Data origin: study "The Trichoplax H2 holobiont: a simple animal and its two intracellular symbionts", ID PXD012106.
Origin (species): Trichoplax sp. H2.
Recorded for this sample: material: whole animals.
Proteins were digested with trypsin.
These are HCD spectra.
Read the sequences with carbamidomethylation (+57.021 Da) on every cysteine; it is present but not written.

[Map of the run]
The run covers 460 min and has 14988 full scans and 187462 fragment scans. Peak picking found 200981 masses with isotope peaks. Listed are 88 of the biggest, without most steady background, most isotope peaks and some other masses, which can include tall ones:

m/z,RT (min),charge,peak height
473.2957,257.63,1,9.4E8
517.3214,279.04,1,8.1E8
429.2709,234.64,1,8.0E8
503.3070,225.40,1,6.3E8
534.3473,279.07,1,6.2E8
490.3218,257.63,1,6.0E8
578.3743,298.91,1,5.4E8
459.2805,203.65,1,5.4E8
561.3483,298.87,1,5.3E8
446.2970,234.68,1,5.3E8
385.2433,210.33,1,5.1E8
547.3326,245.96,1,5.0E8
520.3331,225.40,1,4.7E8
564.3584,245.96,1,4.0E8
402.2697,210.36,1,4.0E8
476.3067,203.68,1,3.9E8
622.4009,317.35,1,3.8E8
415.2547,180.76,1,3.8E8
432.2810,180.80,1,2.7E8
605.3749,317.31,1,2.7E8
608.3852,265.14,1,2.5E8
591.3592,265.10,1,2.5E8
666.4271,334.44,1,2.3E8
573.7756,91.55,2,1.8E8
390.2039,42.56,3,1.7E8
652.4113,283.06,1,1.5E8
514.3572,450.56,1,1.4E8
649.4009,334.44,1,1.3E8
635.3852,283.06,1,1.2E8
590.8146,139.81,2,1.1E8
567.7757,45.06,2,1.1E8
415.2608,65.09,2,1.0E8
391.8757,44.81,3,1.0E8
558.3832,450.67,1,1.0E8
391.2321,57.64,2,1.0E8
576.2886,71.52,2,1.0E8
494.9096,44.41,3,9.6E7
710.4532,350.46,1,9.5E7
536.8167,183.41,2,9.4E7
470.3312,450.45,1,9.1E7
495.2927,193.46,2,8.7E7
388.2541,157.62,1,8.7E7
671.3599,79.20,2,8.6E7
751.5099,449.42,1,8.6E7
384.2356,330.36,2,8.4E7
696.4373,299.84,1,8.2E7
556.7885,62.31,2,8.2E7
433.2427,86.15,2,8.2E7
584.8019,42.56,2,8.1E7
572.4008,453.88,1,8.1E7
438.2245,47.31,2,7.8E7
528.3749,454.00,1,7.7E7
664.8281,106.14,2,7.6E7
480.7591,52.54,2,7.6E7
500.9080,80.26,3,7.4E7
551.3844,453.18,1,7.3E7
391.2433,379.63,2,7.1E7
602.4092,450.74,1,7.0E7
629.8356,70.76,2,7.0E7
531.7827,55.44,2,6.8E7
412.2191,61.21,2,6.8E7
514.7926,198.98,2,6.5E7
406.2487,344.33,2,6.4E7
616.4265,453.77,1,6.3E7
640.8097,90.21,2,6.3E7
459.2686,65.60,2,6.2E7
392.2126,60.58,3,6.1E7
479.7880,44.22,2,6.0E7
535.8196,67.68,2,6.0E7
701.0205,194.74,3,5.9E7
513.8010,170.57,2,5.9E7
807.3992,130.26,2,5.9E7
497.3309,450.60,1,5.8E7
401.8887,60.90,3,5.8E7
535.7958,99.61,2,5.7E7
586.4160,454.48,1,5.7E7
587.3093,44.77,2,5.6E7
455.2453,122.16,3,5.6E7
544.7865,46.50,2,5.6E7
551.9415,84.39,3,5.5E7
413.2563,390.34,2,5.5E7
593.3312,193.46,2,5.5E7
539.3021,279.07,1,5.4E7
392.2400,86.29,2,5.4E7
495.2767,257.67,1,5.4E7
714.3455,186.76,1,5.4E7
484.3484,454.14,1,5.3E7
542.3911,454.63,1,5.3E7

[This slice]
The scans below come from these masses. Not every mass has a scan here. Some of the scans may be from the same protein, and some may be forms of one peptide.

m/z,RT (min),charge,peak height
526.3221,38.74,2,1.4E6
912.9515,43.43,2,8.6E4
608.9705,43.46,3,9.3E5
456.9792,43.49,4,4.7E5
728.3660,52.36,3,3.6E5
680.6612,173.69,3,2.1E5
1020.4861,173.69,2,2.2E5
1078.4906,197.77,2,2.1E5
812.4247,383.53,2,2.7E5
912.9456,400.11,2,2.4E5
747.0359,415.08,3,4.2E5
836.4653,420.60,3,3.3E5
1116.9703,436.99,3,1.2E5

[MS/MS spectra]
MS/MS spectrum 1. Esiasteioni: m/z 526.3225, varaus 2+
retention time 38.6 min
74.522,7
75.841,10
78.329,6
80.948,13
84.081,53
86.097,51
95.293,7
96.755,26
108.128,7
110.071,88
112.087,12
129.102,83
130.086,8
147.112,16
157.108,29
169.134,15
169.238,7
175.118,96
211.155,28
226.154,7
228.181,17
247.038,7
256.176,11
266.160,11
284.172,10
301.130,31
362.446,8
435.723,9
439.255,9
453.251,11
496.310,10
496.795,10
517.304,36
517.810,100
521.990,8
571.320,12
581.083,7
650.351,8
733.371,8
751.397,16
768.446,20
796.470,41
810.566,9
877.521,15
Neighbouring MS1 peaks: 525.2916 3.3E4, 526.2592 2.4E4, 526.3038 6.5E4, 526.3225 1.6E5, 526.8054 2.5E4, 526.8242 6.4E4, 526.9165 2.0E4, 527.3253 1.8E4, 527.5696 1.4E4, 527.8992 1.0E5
Possible identities: {"RVPKPVAER": 0.90}
Source protein: Eukaryotic translation initiation factor 3 subunit G (TRIADDRAFT_63662, B3RPB6, Trichoplax adhaerens)
Peak annotations:
74.522,7 [unassigned]
75.841,10 [unassigned]
78.329,6 [unassigned]
80.948,13 [unassigned]
84.081,53 [immonium K-NH3]
86.097,51 [unassigned]
95.293,7 [unassigned]
96.755,26 [unassigned]
108.128,7 [unassigned]
110.071,88 [unassigned]
112.087,12 [immonium R-NH3]
129.102,83 [unassigned]
130.086,8 [unassigned]
147.112,16 [unassigned]
157.108,29 [y1-H2O+]
169.134,15 [unassigned]
169.238,7 [unassigned]
175.118,96 [y1+]
211.155,28 [unassigned]
226.154,7 [unassigned]
228.181,17 [a2+]
247.038,7 [unassigned]
256.176,11 [b2+]
266.160,11 [unassigned]
284.172,10 [unassigned]
301.130,31 [unassigned]
362.446,8 [unassigned]
435.723,9 [unassigned]
439.255,9 [unassigned]
453.251,11 [unassigned]
496.310,10 [unassigned]
496.795,10 [unassigned]
517.304,36 [unassigned]
517.810,100 [precursor-NH3++]
521.990,8 [unassigned]
571.320,12 [y5+]
581.083,7 [unassigned]
650.351,8 [unassigned]
733.371,8 [unassigned]
751.397,16 [unassigned]
768.446,20 [unassigned]
796.470,41 [y7+]
810.566,9 [unassigned]
877.521,15 [b8+]

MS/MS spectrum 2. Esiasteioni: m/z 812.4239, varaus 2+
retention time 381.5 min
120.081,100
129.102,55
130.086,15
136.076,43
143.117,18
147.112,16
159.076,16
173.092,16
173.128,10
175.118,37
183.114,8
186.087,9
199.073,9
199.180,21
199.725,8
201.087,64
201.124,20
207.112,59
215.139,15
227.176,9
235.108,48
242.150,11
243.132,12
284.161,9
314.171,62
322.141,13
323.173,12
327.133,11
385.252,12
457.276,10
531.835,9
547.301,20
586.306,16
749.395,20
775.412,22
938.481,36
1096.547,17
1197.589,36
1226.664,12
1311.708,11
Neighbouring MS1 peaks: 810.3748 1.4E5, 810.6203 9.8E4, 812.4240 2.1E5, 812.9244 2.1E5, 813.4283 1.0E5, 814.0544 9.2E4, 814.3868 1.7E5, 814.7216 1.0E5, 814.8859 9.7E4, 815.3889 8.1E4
Possible identities: {"AELLTSAYIDMLQR": 0.99}
Source protein: CYTH domain-containing protein (TRIADDRAFT_63979, B3RX64, Trichoplax adhaerens)
Peak annotations:
120.081,100 [unassigned]
129.102,55 [unassigned]
130.086,15 [unassigned]
136.076,43 [immonium Y]
143.117,18 [unassigned]
147.112,16 [unassigned]
159.076,16 [unassigned]
173.092,16 [a2+]
173.128,10 [unassigned]
175.118,37 [y1+]
183.114,8 [unassigned]
186.087,9 [unassigned]
199.073,9 [unassigned]
199.180,21 [unassigned]
199.725,8 [unassigned]
201.087,64 [b2+]
201.124,20 [unassigned]
207.112,59 [unassigned]
215.139,15 [unassigned]
227.176,9 [unassigned]
235.108,48 [unassigned]
242.150,11 [unassigned]
243.132,12 [unassigned]
284.161,9 [unassigned]
314.171,62 [b3+]
322.141,13 [int(SAY)]
323.173,12 [unassigned]
327.133,11 [unassigned]
385.252,12 [unassigned]
457.276,10 [unassigned]
531.835,9 [unassigned]
547.301,20 [y4+]
586.306,16 [unassigned]
749.395,20 [unassigned]
775.412,22 [y6+]
938.481,36 [y7+]
1096.547,17 [y9+]
1197.589,36 [y10+]
1226.664,12 [unassigned]
1311.708,11 [unassigned]

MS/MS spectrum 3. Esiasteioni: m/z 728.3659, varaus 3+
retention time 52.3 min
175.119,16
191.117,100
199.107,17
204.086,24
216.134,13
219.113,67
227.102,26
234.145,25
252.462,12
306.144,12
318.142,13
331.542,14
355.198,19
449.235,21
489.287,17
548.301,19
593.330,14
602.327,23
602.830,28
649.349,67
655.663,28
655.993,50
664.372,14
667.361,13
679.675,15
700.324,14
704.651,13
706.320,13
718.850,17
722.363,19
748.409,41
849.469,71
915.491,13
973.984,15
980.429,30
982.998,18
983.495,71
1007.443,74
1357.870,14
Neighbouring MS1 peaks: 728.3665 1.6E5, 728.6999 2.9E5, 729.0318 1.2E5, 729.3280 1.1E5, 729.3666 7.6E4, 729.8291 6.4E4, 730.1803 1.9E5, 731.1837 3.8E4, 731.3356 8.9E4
Possible identities: none found

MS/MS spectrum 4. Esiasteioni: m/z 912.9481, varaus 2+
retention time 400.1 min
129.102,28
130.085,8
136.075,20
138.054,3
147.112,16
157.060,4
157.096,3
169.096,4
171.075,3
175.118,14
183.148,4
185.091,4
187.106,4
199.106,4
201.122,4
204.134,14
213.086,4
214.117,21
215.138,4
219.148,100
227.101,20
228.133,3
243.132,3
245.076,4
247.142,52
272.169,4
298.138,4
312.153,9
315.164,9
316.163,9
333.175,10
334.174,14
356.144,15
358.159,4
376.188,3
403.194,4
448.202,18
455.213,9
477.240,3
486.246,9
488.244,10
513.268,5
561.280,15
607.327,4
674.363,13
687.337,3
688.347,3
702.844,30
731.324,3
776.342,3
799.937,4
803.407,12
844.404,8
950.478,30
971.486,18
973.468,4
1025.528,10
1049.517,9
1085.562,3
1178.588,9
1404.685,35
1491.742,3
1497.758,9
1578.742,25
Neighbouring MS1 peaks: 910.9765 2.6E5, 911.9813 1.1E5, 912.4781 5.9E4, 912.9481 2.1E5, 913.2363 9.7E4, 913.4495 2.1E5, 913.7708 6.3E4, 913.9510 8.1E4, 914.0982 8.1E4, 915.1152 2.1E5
Possible identities: {"FVSSPEEVFEIIDEGK": 0.99}
Source protein: Kinesin-like protein (TRIADDRAFT_54045, B3RQY5, Trichoplax adhaerens)
Peak annotations:
129.102,28 [y1-H2O+]
130.085,8 [y1-NH3+]
136.075,20 [unassigned]
138.054,3 [unassigned]
147.112,16 [y1+]
157.060,4 [unassigned]
157.096,3 [int(SP-CO)]
169.096,4 [unassigned]
171.075,3 [unassigned]
175.118,14 [unassigned]
183.148,4 [unassigned]
185.091,4 [int(SP)]
187.106,4 [y2-NH3+]
199.106,4 [int(PE-CO)]
201.122,4 [unassigned]
204.134,14 [y2+]
213.086,4 [unassigned]
214.117,21 [unassigned]
215.138,4 [int(EI-CO)]
219.148,100 [a2+]
227.101,20 [int(PE)]
228.133,3 [unassigned]
243.132,3 [int(EI)]
245.076,4 [int(DE)]
247.142,52 [b2+]
272.169,4 [unassigned]
298.138,4 [unassigned]
312.153,9 [unassigned]
315.164,9 [y3-H2O+]
316.163,9 [b3-H2O+]
333.175,10 [y3+]
334.174,14 [b3+]
356.144,15 [int(PEE)]
358.159,4 [int(EEV)]
376.188,3 [unassigned]
403.194,4 [b4-H2O+]
448.202,18 [y4+]
455.213,9 [int(PEEV)]
477.240,3 [unassigned]
486.246,9 [unassigned]
488.244,10 [unassigned]
513.268,5 [unassigned]
561.280,15 [y5+]
607.327,4 [unassigned]
674.363,13 [y6+]
687.337,3 [unassigned]
688.347,3 [unassigned]
702.844,30 [y12++]
731.324,3 [int(PEEVFE)]
776.342,3 [b7+]
799.937,4 [unassigned]
803.407,12 [y7+]
844.404,8 [unassigned]
950.478,30 [y8+]
971.486,18 [unassigned]
973.468,4 [unassigned]
1025.528,10 [unassigned]
1049.517,9 [unassigned]
1085.562,3 [unassigned]
1178.588,9 [y10+]
1404.685,35 [y12+]
1491.742,3 [unassigned]
1497.758,9 [unassigned]
1578.742,25 [y14+]

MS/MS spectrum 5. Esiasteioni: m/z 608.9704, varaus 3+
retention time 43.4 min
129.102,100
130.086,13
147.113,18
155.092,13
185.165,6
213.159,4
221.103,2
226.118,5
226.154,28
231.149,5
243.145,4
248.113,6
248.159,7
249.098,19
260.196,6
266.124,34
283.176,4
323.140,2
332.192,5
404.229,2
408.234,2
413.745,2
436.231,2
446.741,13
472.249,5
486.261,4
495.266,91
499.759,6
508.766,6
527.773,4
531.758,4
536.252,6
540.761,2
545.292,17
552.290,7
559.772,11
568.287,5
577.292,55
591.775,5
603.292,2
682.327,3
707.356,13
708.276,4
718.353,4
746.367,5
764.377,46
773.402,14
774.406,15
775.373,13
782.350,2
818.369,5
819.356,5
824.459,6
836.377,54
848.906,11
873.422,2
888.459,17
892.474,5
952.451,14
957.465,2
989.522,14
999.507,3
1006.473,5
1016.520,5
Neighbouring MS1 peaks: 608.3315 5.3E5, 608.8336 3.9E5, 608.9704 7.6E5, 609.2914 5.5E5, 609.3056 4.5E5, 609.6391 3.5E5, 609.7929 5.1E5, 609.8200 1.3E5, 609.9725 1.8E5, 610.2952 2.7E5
Possible identities: {"KFGASTEDPKGPSSSTTK": 0.99}
Source protein: Eukaryotic translation initiation factor 3 subunit G (TRIADDRAFT_63662, B3RPB6, Trichoplax adhaerens)
Peak annotations:
129.102,100 [y1-H2O+]
130.086,13 [y1-NH3+]
147.113,18 [y1+]
155.092,13 [unassigned]
185.165,6 [unassigned]
213.159,4 [unassigned]
221.103,2 [unassigned]
226.118,5 [unassigned]
226.154,28 [int(PK)]
231.149,5 [unassigned]
243.145,4 [unassigned]
248.113,6 [unassigned]
248.159,7 [y2+]
249.098,19 [unassigned]
260.196,6 [unassigned]
266.124,34 [unassigned]
283.176,4 [int(PKG)]
323.140,2 [unassigned]
332.192,5 [unassigned]
404.229,2 [b4+]
408.234,2 [unassigned]
413.745,2 [unassigned]
436.231,2 [unassigned]
446.741,13 [y9++]
472.249,5 [unassigned]
486.261,4 [y10-H2O++]
495.266,91 [y10++]
499.759,6 [unassigned]
508.766,6 [unassigned]
527.773,4 [unassigned]
531.758,4 [unassigned]
536.252,6 [unassigned]
540.761,2 [unassigned]
545.292,17 [unassigned]
552.290,7 [unassigned]
559.772,11 [b11++]
568.287,5 [unassigned]
577.292,55 [unassigned]
591.775,5 [unassigned]
603.292,2 [precursor-NH3+++]
682.327,3 [unassigned]
707.356,13 [y7+]
708.276,4 [unassigned]
718.353,4 [unassigned]
746.367,5 [y8-H2O+]
764.377,46 [y8+]
773.402,14 [unassigned]
774.406,15 [unassigned]
775.373,13 [y16++]
782.350,2 [unassigned]
818.369,5 [b8-H2O+]
819.356,5 [b8-NH3+]
824.459,6 [unassigned]
836.377,54 [b8+]
848.906,11 [y17++]
873.422,2 [unassigned]
888.459,17 [unassigned]
892.474,5 [y9+]
952.451,14 [unassigned]
957.465,2 [unassigned]
989.522,14 [y10+]
999.507,3 [unassigned]
1006.473,5 [unassigned]
1016.520,5 [unassigned]

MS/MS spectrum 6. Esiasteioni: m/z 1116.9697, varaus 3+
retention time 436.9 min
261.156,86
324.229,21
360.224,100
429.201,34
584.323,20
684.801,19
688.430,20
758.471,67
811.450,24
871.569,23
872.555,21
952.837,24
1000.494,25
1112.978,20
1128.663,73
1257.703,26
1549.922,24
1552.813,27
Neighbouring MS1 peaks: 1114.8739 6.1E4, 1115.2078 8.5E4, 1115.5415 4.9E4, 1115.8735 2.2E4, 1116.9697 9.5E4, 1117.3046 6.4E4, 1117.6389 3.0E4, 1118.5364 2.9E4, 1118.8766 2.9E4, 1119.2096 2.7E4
Possible identities: not identified

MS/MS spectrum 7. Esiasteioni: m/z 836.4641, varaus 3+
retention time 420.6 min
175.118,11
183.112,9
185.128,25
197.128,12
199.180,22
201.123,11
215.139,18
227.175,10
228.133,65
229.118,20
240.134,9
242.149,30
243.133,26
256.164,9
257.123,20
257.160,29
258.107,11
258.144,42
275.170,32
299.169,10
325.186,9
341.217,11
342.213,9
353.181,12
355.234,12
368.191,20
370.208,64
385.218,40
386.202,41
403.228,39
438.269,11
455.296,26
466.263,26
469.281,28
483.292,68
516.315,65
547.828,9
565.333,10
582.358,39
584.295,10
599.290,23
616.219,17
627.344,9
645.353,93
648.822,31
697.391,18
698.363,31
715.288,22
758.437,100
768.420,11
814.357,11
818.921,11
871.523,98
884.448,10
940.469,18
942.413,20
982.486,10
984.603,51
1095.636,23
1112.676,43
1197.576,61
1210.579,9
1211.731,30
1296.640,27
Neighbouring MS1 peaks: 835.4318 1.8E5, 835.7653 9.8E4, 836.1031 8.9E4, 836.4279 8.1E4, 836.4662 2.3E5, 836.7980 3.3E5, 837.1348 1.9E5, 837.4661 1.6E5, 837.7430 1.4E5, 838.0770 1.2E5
Possible identities: {"IAANIVDAGDQEVVQLLLELQQK": 0.99}
Source protein: IQ calmodulin-binding motif-containing protein 1 (TRIADDRAFT_53628, B3RPQ7, Trichoplax adhaerens)
Peak annotations:
175.118,11 [unassigned]
183.112,9 [unassigned]
185.128,25 [b2+]
197.128,12 [unassigned]
199.180,22 [int(LL-CO)]
201.123,11 [int(EV-CO)]
215.139,18 [int(LE-CO)]
227.175,10 [int(LL)]
228.133,65 [int(NI)]
229.118,20 [int(EV)]
240.134,9 [unassigned]
242.149,30 [int(QL)]
243.133,26 [int(LE)]
256.164,9 [b3+]
257.123,20 [int(QQ)]
257.160,29 [y2-H2O+]
258.107,11 [int(QE)]
258.144,42 [y2-NH3+]
275.170,32 [y2+]
299.169,10 [int(ANI)]
325.186,9 [unassigned]
341.217,11 [int(VQL)]
342.213,9 [a4+]
353.181,12 [b4-NH3+]
355.234,12 [int(QLL)]
368.191,20 [unassigned]
370.208,64 [b4+]
385.218,40 [y3-H2O+]
386.202,41 [y3-NH3+]
403.228,39 [y3+]
438.269,11 [unassigned]
455.296,26 [a5+]
466.263,26 [b5-NH3+]
469.281,28 [unassigned]
483.292,68 [b5+]
516.315,65 [y4+]
547.828,9 [y9-H2O++]
565.333,10 [b6-NH3+]
582.358,39 [b6+]
584.295,10 [unassigned]
599.290,23 [unassigned]
616.219,17 [unassigned]
627.344,9 [y5-H2O+]
645.353,93 [y5+]
648.822,31 [unassigned]
697.391,18 [b7+]
698.363,31 [unassigned]
715.288,22 [unassigned]
758.437,100 [y6+]
768.420,11 [b8+]
814.357,11 [unassigned]
818.921,11 [unassigned]
871.523,98 [y7+]
884.448,10 [unassigned]
940.469,18 [b10+]
942.413,20 [unassigned]
982.486,10 [unassigned]
984.603,51 [y8+]
1095.636,23 [y9-NH3+]
1112.676,43 [y9+]
1197.576,61 [b12+]
1210.579,9 [unassigned]
1211.731,30 [y10+]
1296.640,27 [b13+]

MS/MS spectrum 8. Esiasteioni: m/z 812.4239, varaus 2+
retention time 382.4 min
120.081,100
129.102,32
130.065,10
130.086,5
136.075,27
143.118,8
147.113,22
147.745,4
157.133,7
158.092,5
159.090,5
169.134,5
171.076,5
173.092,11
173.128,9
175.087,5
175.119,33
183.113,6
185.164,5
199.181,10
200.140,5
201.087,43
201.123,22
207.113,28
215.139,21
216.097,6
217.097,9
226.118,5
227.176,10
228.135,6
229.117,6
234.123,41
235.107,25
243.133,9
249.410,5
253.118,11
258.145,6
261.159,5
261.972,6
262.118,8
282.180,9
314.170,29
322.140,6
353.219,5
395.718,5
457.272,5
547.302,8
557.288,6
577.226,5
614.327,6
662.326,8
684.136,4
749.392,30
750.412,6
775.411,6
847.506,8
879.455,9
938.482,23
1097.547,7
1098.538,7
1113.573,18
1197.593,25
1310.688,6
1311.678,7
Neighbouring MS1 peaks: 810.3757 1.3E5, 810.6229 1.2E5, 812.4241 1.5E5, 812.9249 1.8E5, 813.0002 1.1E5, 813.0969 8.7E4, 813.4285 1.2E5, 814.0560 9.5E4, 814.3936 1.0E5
Same precursor as scan 2. Shared peaks include scan 2's b2+, b3+, y1+, y4+, y6+, y7+ and y10+.
Possible identities: {"AELLTSAYIDMLQR": 0.99}
Source protein: CYTH domain-containing protein (TRIADDRAFT_63979, B3RX64, Trichoplax adhaerens)
Peak annotations:
120.081,100 [unassigned]
129.102,32 [unassigned]
130.065,10 [unassigned]
130.086,5 [unassigned]
136.075,27 [immonium Y]
143.118,8 [unassigned]
147.113,22 [unassigned]
147.745,4 [unassigned]
157.133,7 [unassigned]
158.092,5 [y1-NH3+]
159.090,5 [unassigned]
169.134,5 [unassigned]
171.076,5 [unassigned]
173.092,11 [a2+]
173.128,9 [unassigned]
175.087,5 [unassigned]
175.119,33 [y1+]
183.113,6 [unassigned]
185.164,5 [unassigned]
199.181,10 [unassigned]
200.140,5 [unassigned]
201.087,43 [b2+]
201.123,22 [unassigned]
207.113,28 [unassigned]
215.139,21 [unassigned]
216.097,6 [unassigned]
217.097,9 [unassigned]
226.118,5 [unassigned]
227.176,10 [unassigned]
228.135,6 [unassigned]
229.117,6 [unassigned]
234.123,41 [unassigned]
235.107,25 [unassigned]
243.133,9 [unassigned]
249.410,5 [unassigned]
253.118,11 [unassigned]
258.145,6 [unassigned]
261.159,5 [unassigned]
261.972,6 [unassigned]
262.118,8 [unassigned]
282.180,9 [unassigned]
314.170,29 [b3+]
322.140,6 [int(SAY)]
353.219,5 [unassigned]
395.718,5 [unassigned]
457.272,5 [unassigned]
547.302,8 [y4+]
557.288,6 [unassigned]
577.226,5 [unassigned]
614.327,6 [unassigned]
662.326,8 [y5+]
684.136,4 [unassigned]
749.392,30 [unassigned]
750.412,6 [unassigned]
775.411,6 [y6+]
847.506,8 [unassigned]
879.455,9 [unassigned]
938.482,23 [y7+]
1097.547,7 [unassigned]
1098.538,7 [unassigned]
1113.573,18 [unassigned]
1197.593,25 [y10+]
1310.688,6 [y11+]
1311.678,7 [unassigned]

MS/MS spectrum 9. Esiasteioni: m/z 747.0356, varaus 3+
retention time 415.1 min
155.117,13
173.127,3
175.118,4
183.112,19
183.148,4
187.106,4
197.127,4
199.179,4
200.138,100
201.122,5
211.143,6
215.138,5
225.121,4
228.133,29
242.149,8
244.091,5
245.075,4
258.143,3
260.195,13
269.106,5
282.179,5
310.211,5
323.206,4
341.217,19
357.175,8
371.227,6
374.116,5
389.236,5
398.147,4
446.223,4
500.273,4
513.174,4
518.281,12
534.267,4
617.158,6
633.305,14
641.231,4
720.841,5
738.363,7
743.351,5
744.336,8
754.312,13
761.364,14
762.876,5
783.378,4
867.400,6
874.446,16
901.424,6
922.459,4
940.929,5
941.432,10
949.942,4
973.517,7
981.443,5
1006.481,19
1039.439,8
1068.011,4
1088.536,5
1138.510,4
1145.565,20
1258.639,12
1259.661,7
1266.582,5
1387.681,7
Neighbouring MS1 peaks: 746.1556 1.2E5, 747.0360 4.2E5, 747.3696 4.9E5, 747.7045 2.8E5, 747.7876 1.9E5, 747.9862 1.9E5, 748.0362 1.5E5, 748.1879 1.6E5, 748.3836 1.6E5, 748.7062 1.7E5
Possible identities: {"NLLQDMHEIGDVLQDEELK": 0.99}
Source protein: Kinesin-like protein (TRIADDRAFT_54045, B3RQY5, Trichoplax adhaerens)
Peak annotations:
155.117,13 [unassigned]
173.127,3 [unassigned]
175.118,4 [unassigned]
183.112,19 [unassigned]
183.148,4 [unassigned]
187.106,4 [unassigned]
197.127,4 [unassigned]
199.179,4 [unassigned]
200.138,100 [a2+]
201.122,5 [unassigned]
211.143,6 [unassigned]
215.138,5 [unassigned]
225.121,4 [unassigned]
228.133,29 [b2+]
242.149,8 [int(LQ)]
244.091,5 [int(QD)]
245.075,4 [int(DE)]
258.143,3 [unassigned]
260.195,13 [y2+]
269.106,5 [int(MH)]
282.179,5 [unassigned]
310.211,5 [unassigned]
323.206,4 [b3-H2O+]
341.217,19 [b3+]
357.175,8 [int(LQD)]
371.227,6 [y3-H2O+]
374.116,5 [int(DEE)]
389.236,5 [y3+]
398.147,4 [int(MHE)]
446.223,4 [unassigned]
500.273,4 [y4-H2O+]
513.174,4 [int(DMHE)]
518.281,12 [y4+]
534.267,4 [unassigned]
617.158,6 [unassigned]
633.305,14 [y5+]
641.231,4 [unassigned]
720.841,5 [unassigned]
738.363,7 [unassigned]
743.351,5 [y6-H2O+]
744.336,8 [y6-NH3+]
754.312,13 [unassigned]
761.364,14 [y6+]
762.876,5 [y13++]
783.378,4 [unassigned]
867.400,6 [unassigned]
874.446,16 [y7+]
901.424,6 [unassigned]
922.459,4 [unassigned]
940.929,5 [y16-H2O++]
941.432,10 [y16-NH3++]
949.942,4 [y16++]
973.517,7 [y8+]
981.443,5 [b8+]
1006.481,19 [y17++]
1039.439,8 [unassigned]
1068.011,4 [unassigned]
1088.536,5 [y9+]
1138.510,4 [unassigned]
1145.565,20 [y10+]
1258.639,12 [y11+]
1259.661,7 [unassigned]
1266.582,5 [b11+]
1387.681,7 [y12+]

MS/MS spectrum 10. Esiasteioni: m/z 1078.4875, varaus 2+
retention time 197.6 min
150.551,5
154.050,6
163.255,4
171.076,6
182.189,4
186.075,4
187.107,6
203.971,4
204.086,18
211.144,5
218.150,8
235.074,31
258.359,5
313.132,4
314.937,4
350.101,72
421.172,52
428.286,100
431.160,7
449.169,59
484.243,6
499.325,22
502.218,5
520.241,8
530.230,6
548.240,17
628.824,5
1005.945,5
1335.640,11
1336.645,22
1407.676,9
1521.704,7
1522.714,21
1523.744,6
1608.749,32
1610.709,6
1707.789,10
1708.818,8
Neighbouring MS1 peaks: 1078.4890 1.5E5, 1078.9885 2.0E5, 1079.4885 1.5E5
Possible identities: {"SM(ox)DVVSNASCTTNCLAPLAK isolated at M+1": 0.90}
Source protein: Glyceraldehyde-3-phosphate dehydrogenase (TRIADDRAFT_64020, B3RZS0, Trichoplax adhaerens)
Peak annotations:
150.551,5 [unassigned]
154.050,6 [unassigned]
163.255,4 [unassigned]
171.076,6 [b2-CH4SO+]
182.189,4 [unassigned]
186.075,4 [unassigned]
187.107,6 [int(VS)]
203.971,4 [unassigned]
204.086,18 [unassigned]
211.144,5 [int(PL)]
218.150,8 [y2+]
235.074,31 [b2+]
258.359,5 [unassigned]
313.132,4 [unassigned]
314.937,4 [unassigned]
350.101,72 [b3+]
421.172,52 [a4+]
428.286,100 [y4+]
431.160,7 [b4-H2O+]
449.169,59 [b4+]
484.243,6 [b5-CH4SO+]
499.325,22 [y5+]
502.218,5 [unassigned]
520.241,8 [a5+]
530.230,6 [b5-H2O+]
548.240,17 [b5+]
628.824,5 [unassigned]
1005.945,5 [unassigned]
1335.640,11 [y12+]
1336.645,22 [y12+ isotope]
1407.676,9 [unassigned]
1521.704,7 [unassigned]
1522.714,21 [unassigned]
1523.744,6 [unassigned]
1608.749,32 [unassigned]
1610.709,6 [unassigned]
1707.789,10 [unassigned]
1708.818,8 [unassigned]

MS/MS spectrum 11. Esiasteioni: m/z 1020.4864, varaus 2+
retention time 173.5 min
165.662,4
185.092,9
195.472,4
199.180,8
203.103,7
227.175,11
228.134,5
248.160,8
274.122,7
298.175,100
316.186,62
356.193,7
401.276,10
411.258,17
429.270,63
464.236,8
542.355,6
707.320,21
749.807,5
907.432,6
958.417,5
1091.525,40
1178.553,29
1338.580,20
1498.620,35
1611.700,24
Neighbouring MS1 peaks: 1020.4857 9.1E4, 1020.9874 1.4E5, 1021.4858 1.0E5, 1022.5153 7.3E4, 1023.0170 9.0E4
Possible identities: {"TTIIICCSPSSINESETK": 0.99}
Source protein: Kinesin-like protein (TRIADDRAFT_54045, B3RQY5, Trichoplax adhaerens)
Peak annotations:
165.662,4 [unassigned]
185.092,9 [b2-H2O+]
195.472,4 [unassigned]
199.180,8 [int(II-CO)]
203.103,7 [b2+]
227.175,11 [int(II)]
228.134,5 [int(IN)]
248.160,8 [y2+]
274.122,7 [int(IC)]
298.175,100 [b3-H2O+]
316.186,62 [b3+]
356.193,7 [unassigned]
401.276,10 [a4+]
411.258,17 [b4-H2O+]
429.270,63 [b4+]
464.236,8 [y4+]
542.355,6 [b5+]
707.320,21 [y6+]
749.807,5 [y13++]
907.432,6 [y8+]
958.417,5 [unassigned]
1091.525,40 [y10+]
1178.553,29 [y11+]
1338.580,20 [y12+]
1498.620,35 [y13+]
1611.700,24 [y14+]

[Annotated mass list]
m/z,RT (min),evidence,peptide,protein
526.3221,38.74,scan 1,RVPKPVAER,Eukaryotic translation initiation factor 3 subunit G (B3RPB6)
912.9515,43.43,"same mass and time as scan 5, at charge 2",KFGASTEDPKGPSSSTTK,Eukaryotic translation initiation factor 3 subunit G (B3RPB6)
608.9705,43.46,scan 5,KFGASTEDPKGPSSSTTK,Eukaryotic translation initiation factor 3 subunit G (B3RPB6)
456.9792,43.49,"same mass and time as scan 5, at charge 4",KFGASTEDPKGPSSSTTK,Eukaryotic translation initiation factor 3 subunit G (B3RPB6)
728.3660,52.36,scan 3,not assigned,-
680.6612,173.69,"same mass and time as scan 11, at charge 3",TTIIICCSPSSINESETK,Kinesin-like protein (B3RQY5)
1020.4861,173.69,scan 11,TTIIICCSPSSINESETK,Kinesin-like protein (B3RQY5)
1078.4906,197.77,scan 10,SM(ox)DVVSNASCTTNCLAPLAK isolated at M+1,Glyceraldehyde-3-phosphate dehydrogenase (B3RZS0)
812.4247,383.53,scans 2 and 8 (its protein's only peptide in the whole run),AELLTSAYIDMLQR,CYTH domain-containing protein (B3RX64) (rests on one peptide)
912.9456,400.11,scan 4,FVSSPEEVFEIIDEGK,Kinesin-like protein (B3RQY5)
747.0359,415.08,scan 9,NLLQDMHEIGDVLQDEELK,Kinesin-like protein (B3RQY5)
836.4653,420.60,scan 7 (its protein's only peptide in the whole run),IAANIVDAGDQEVVQLLLELQQK,IQ calmodulin-binding motif-containing protein 1 (B3RPQ7) (rests on one peptide)
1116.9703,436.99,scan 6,not assigned,-

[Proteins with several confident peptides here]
- Scans 1 and 5: 2 peptides of Eukaryotic translation initiation factor 3 subunit G (TRIADDRAFT_63662, B3RPB6, Trichoplax adhaerens). These scans cover residues 98-106 and 111-128 of its 296 residues.
- Scans 4, 9 and 11: 3 peptides of Kinesin-like protein (TRIADDRAFT_54045, B3RQY5, Trichoplax adhaerens). These scans cover residues 172-187, 297-314 and 548-566 of its 635 residues.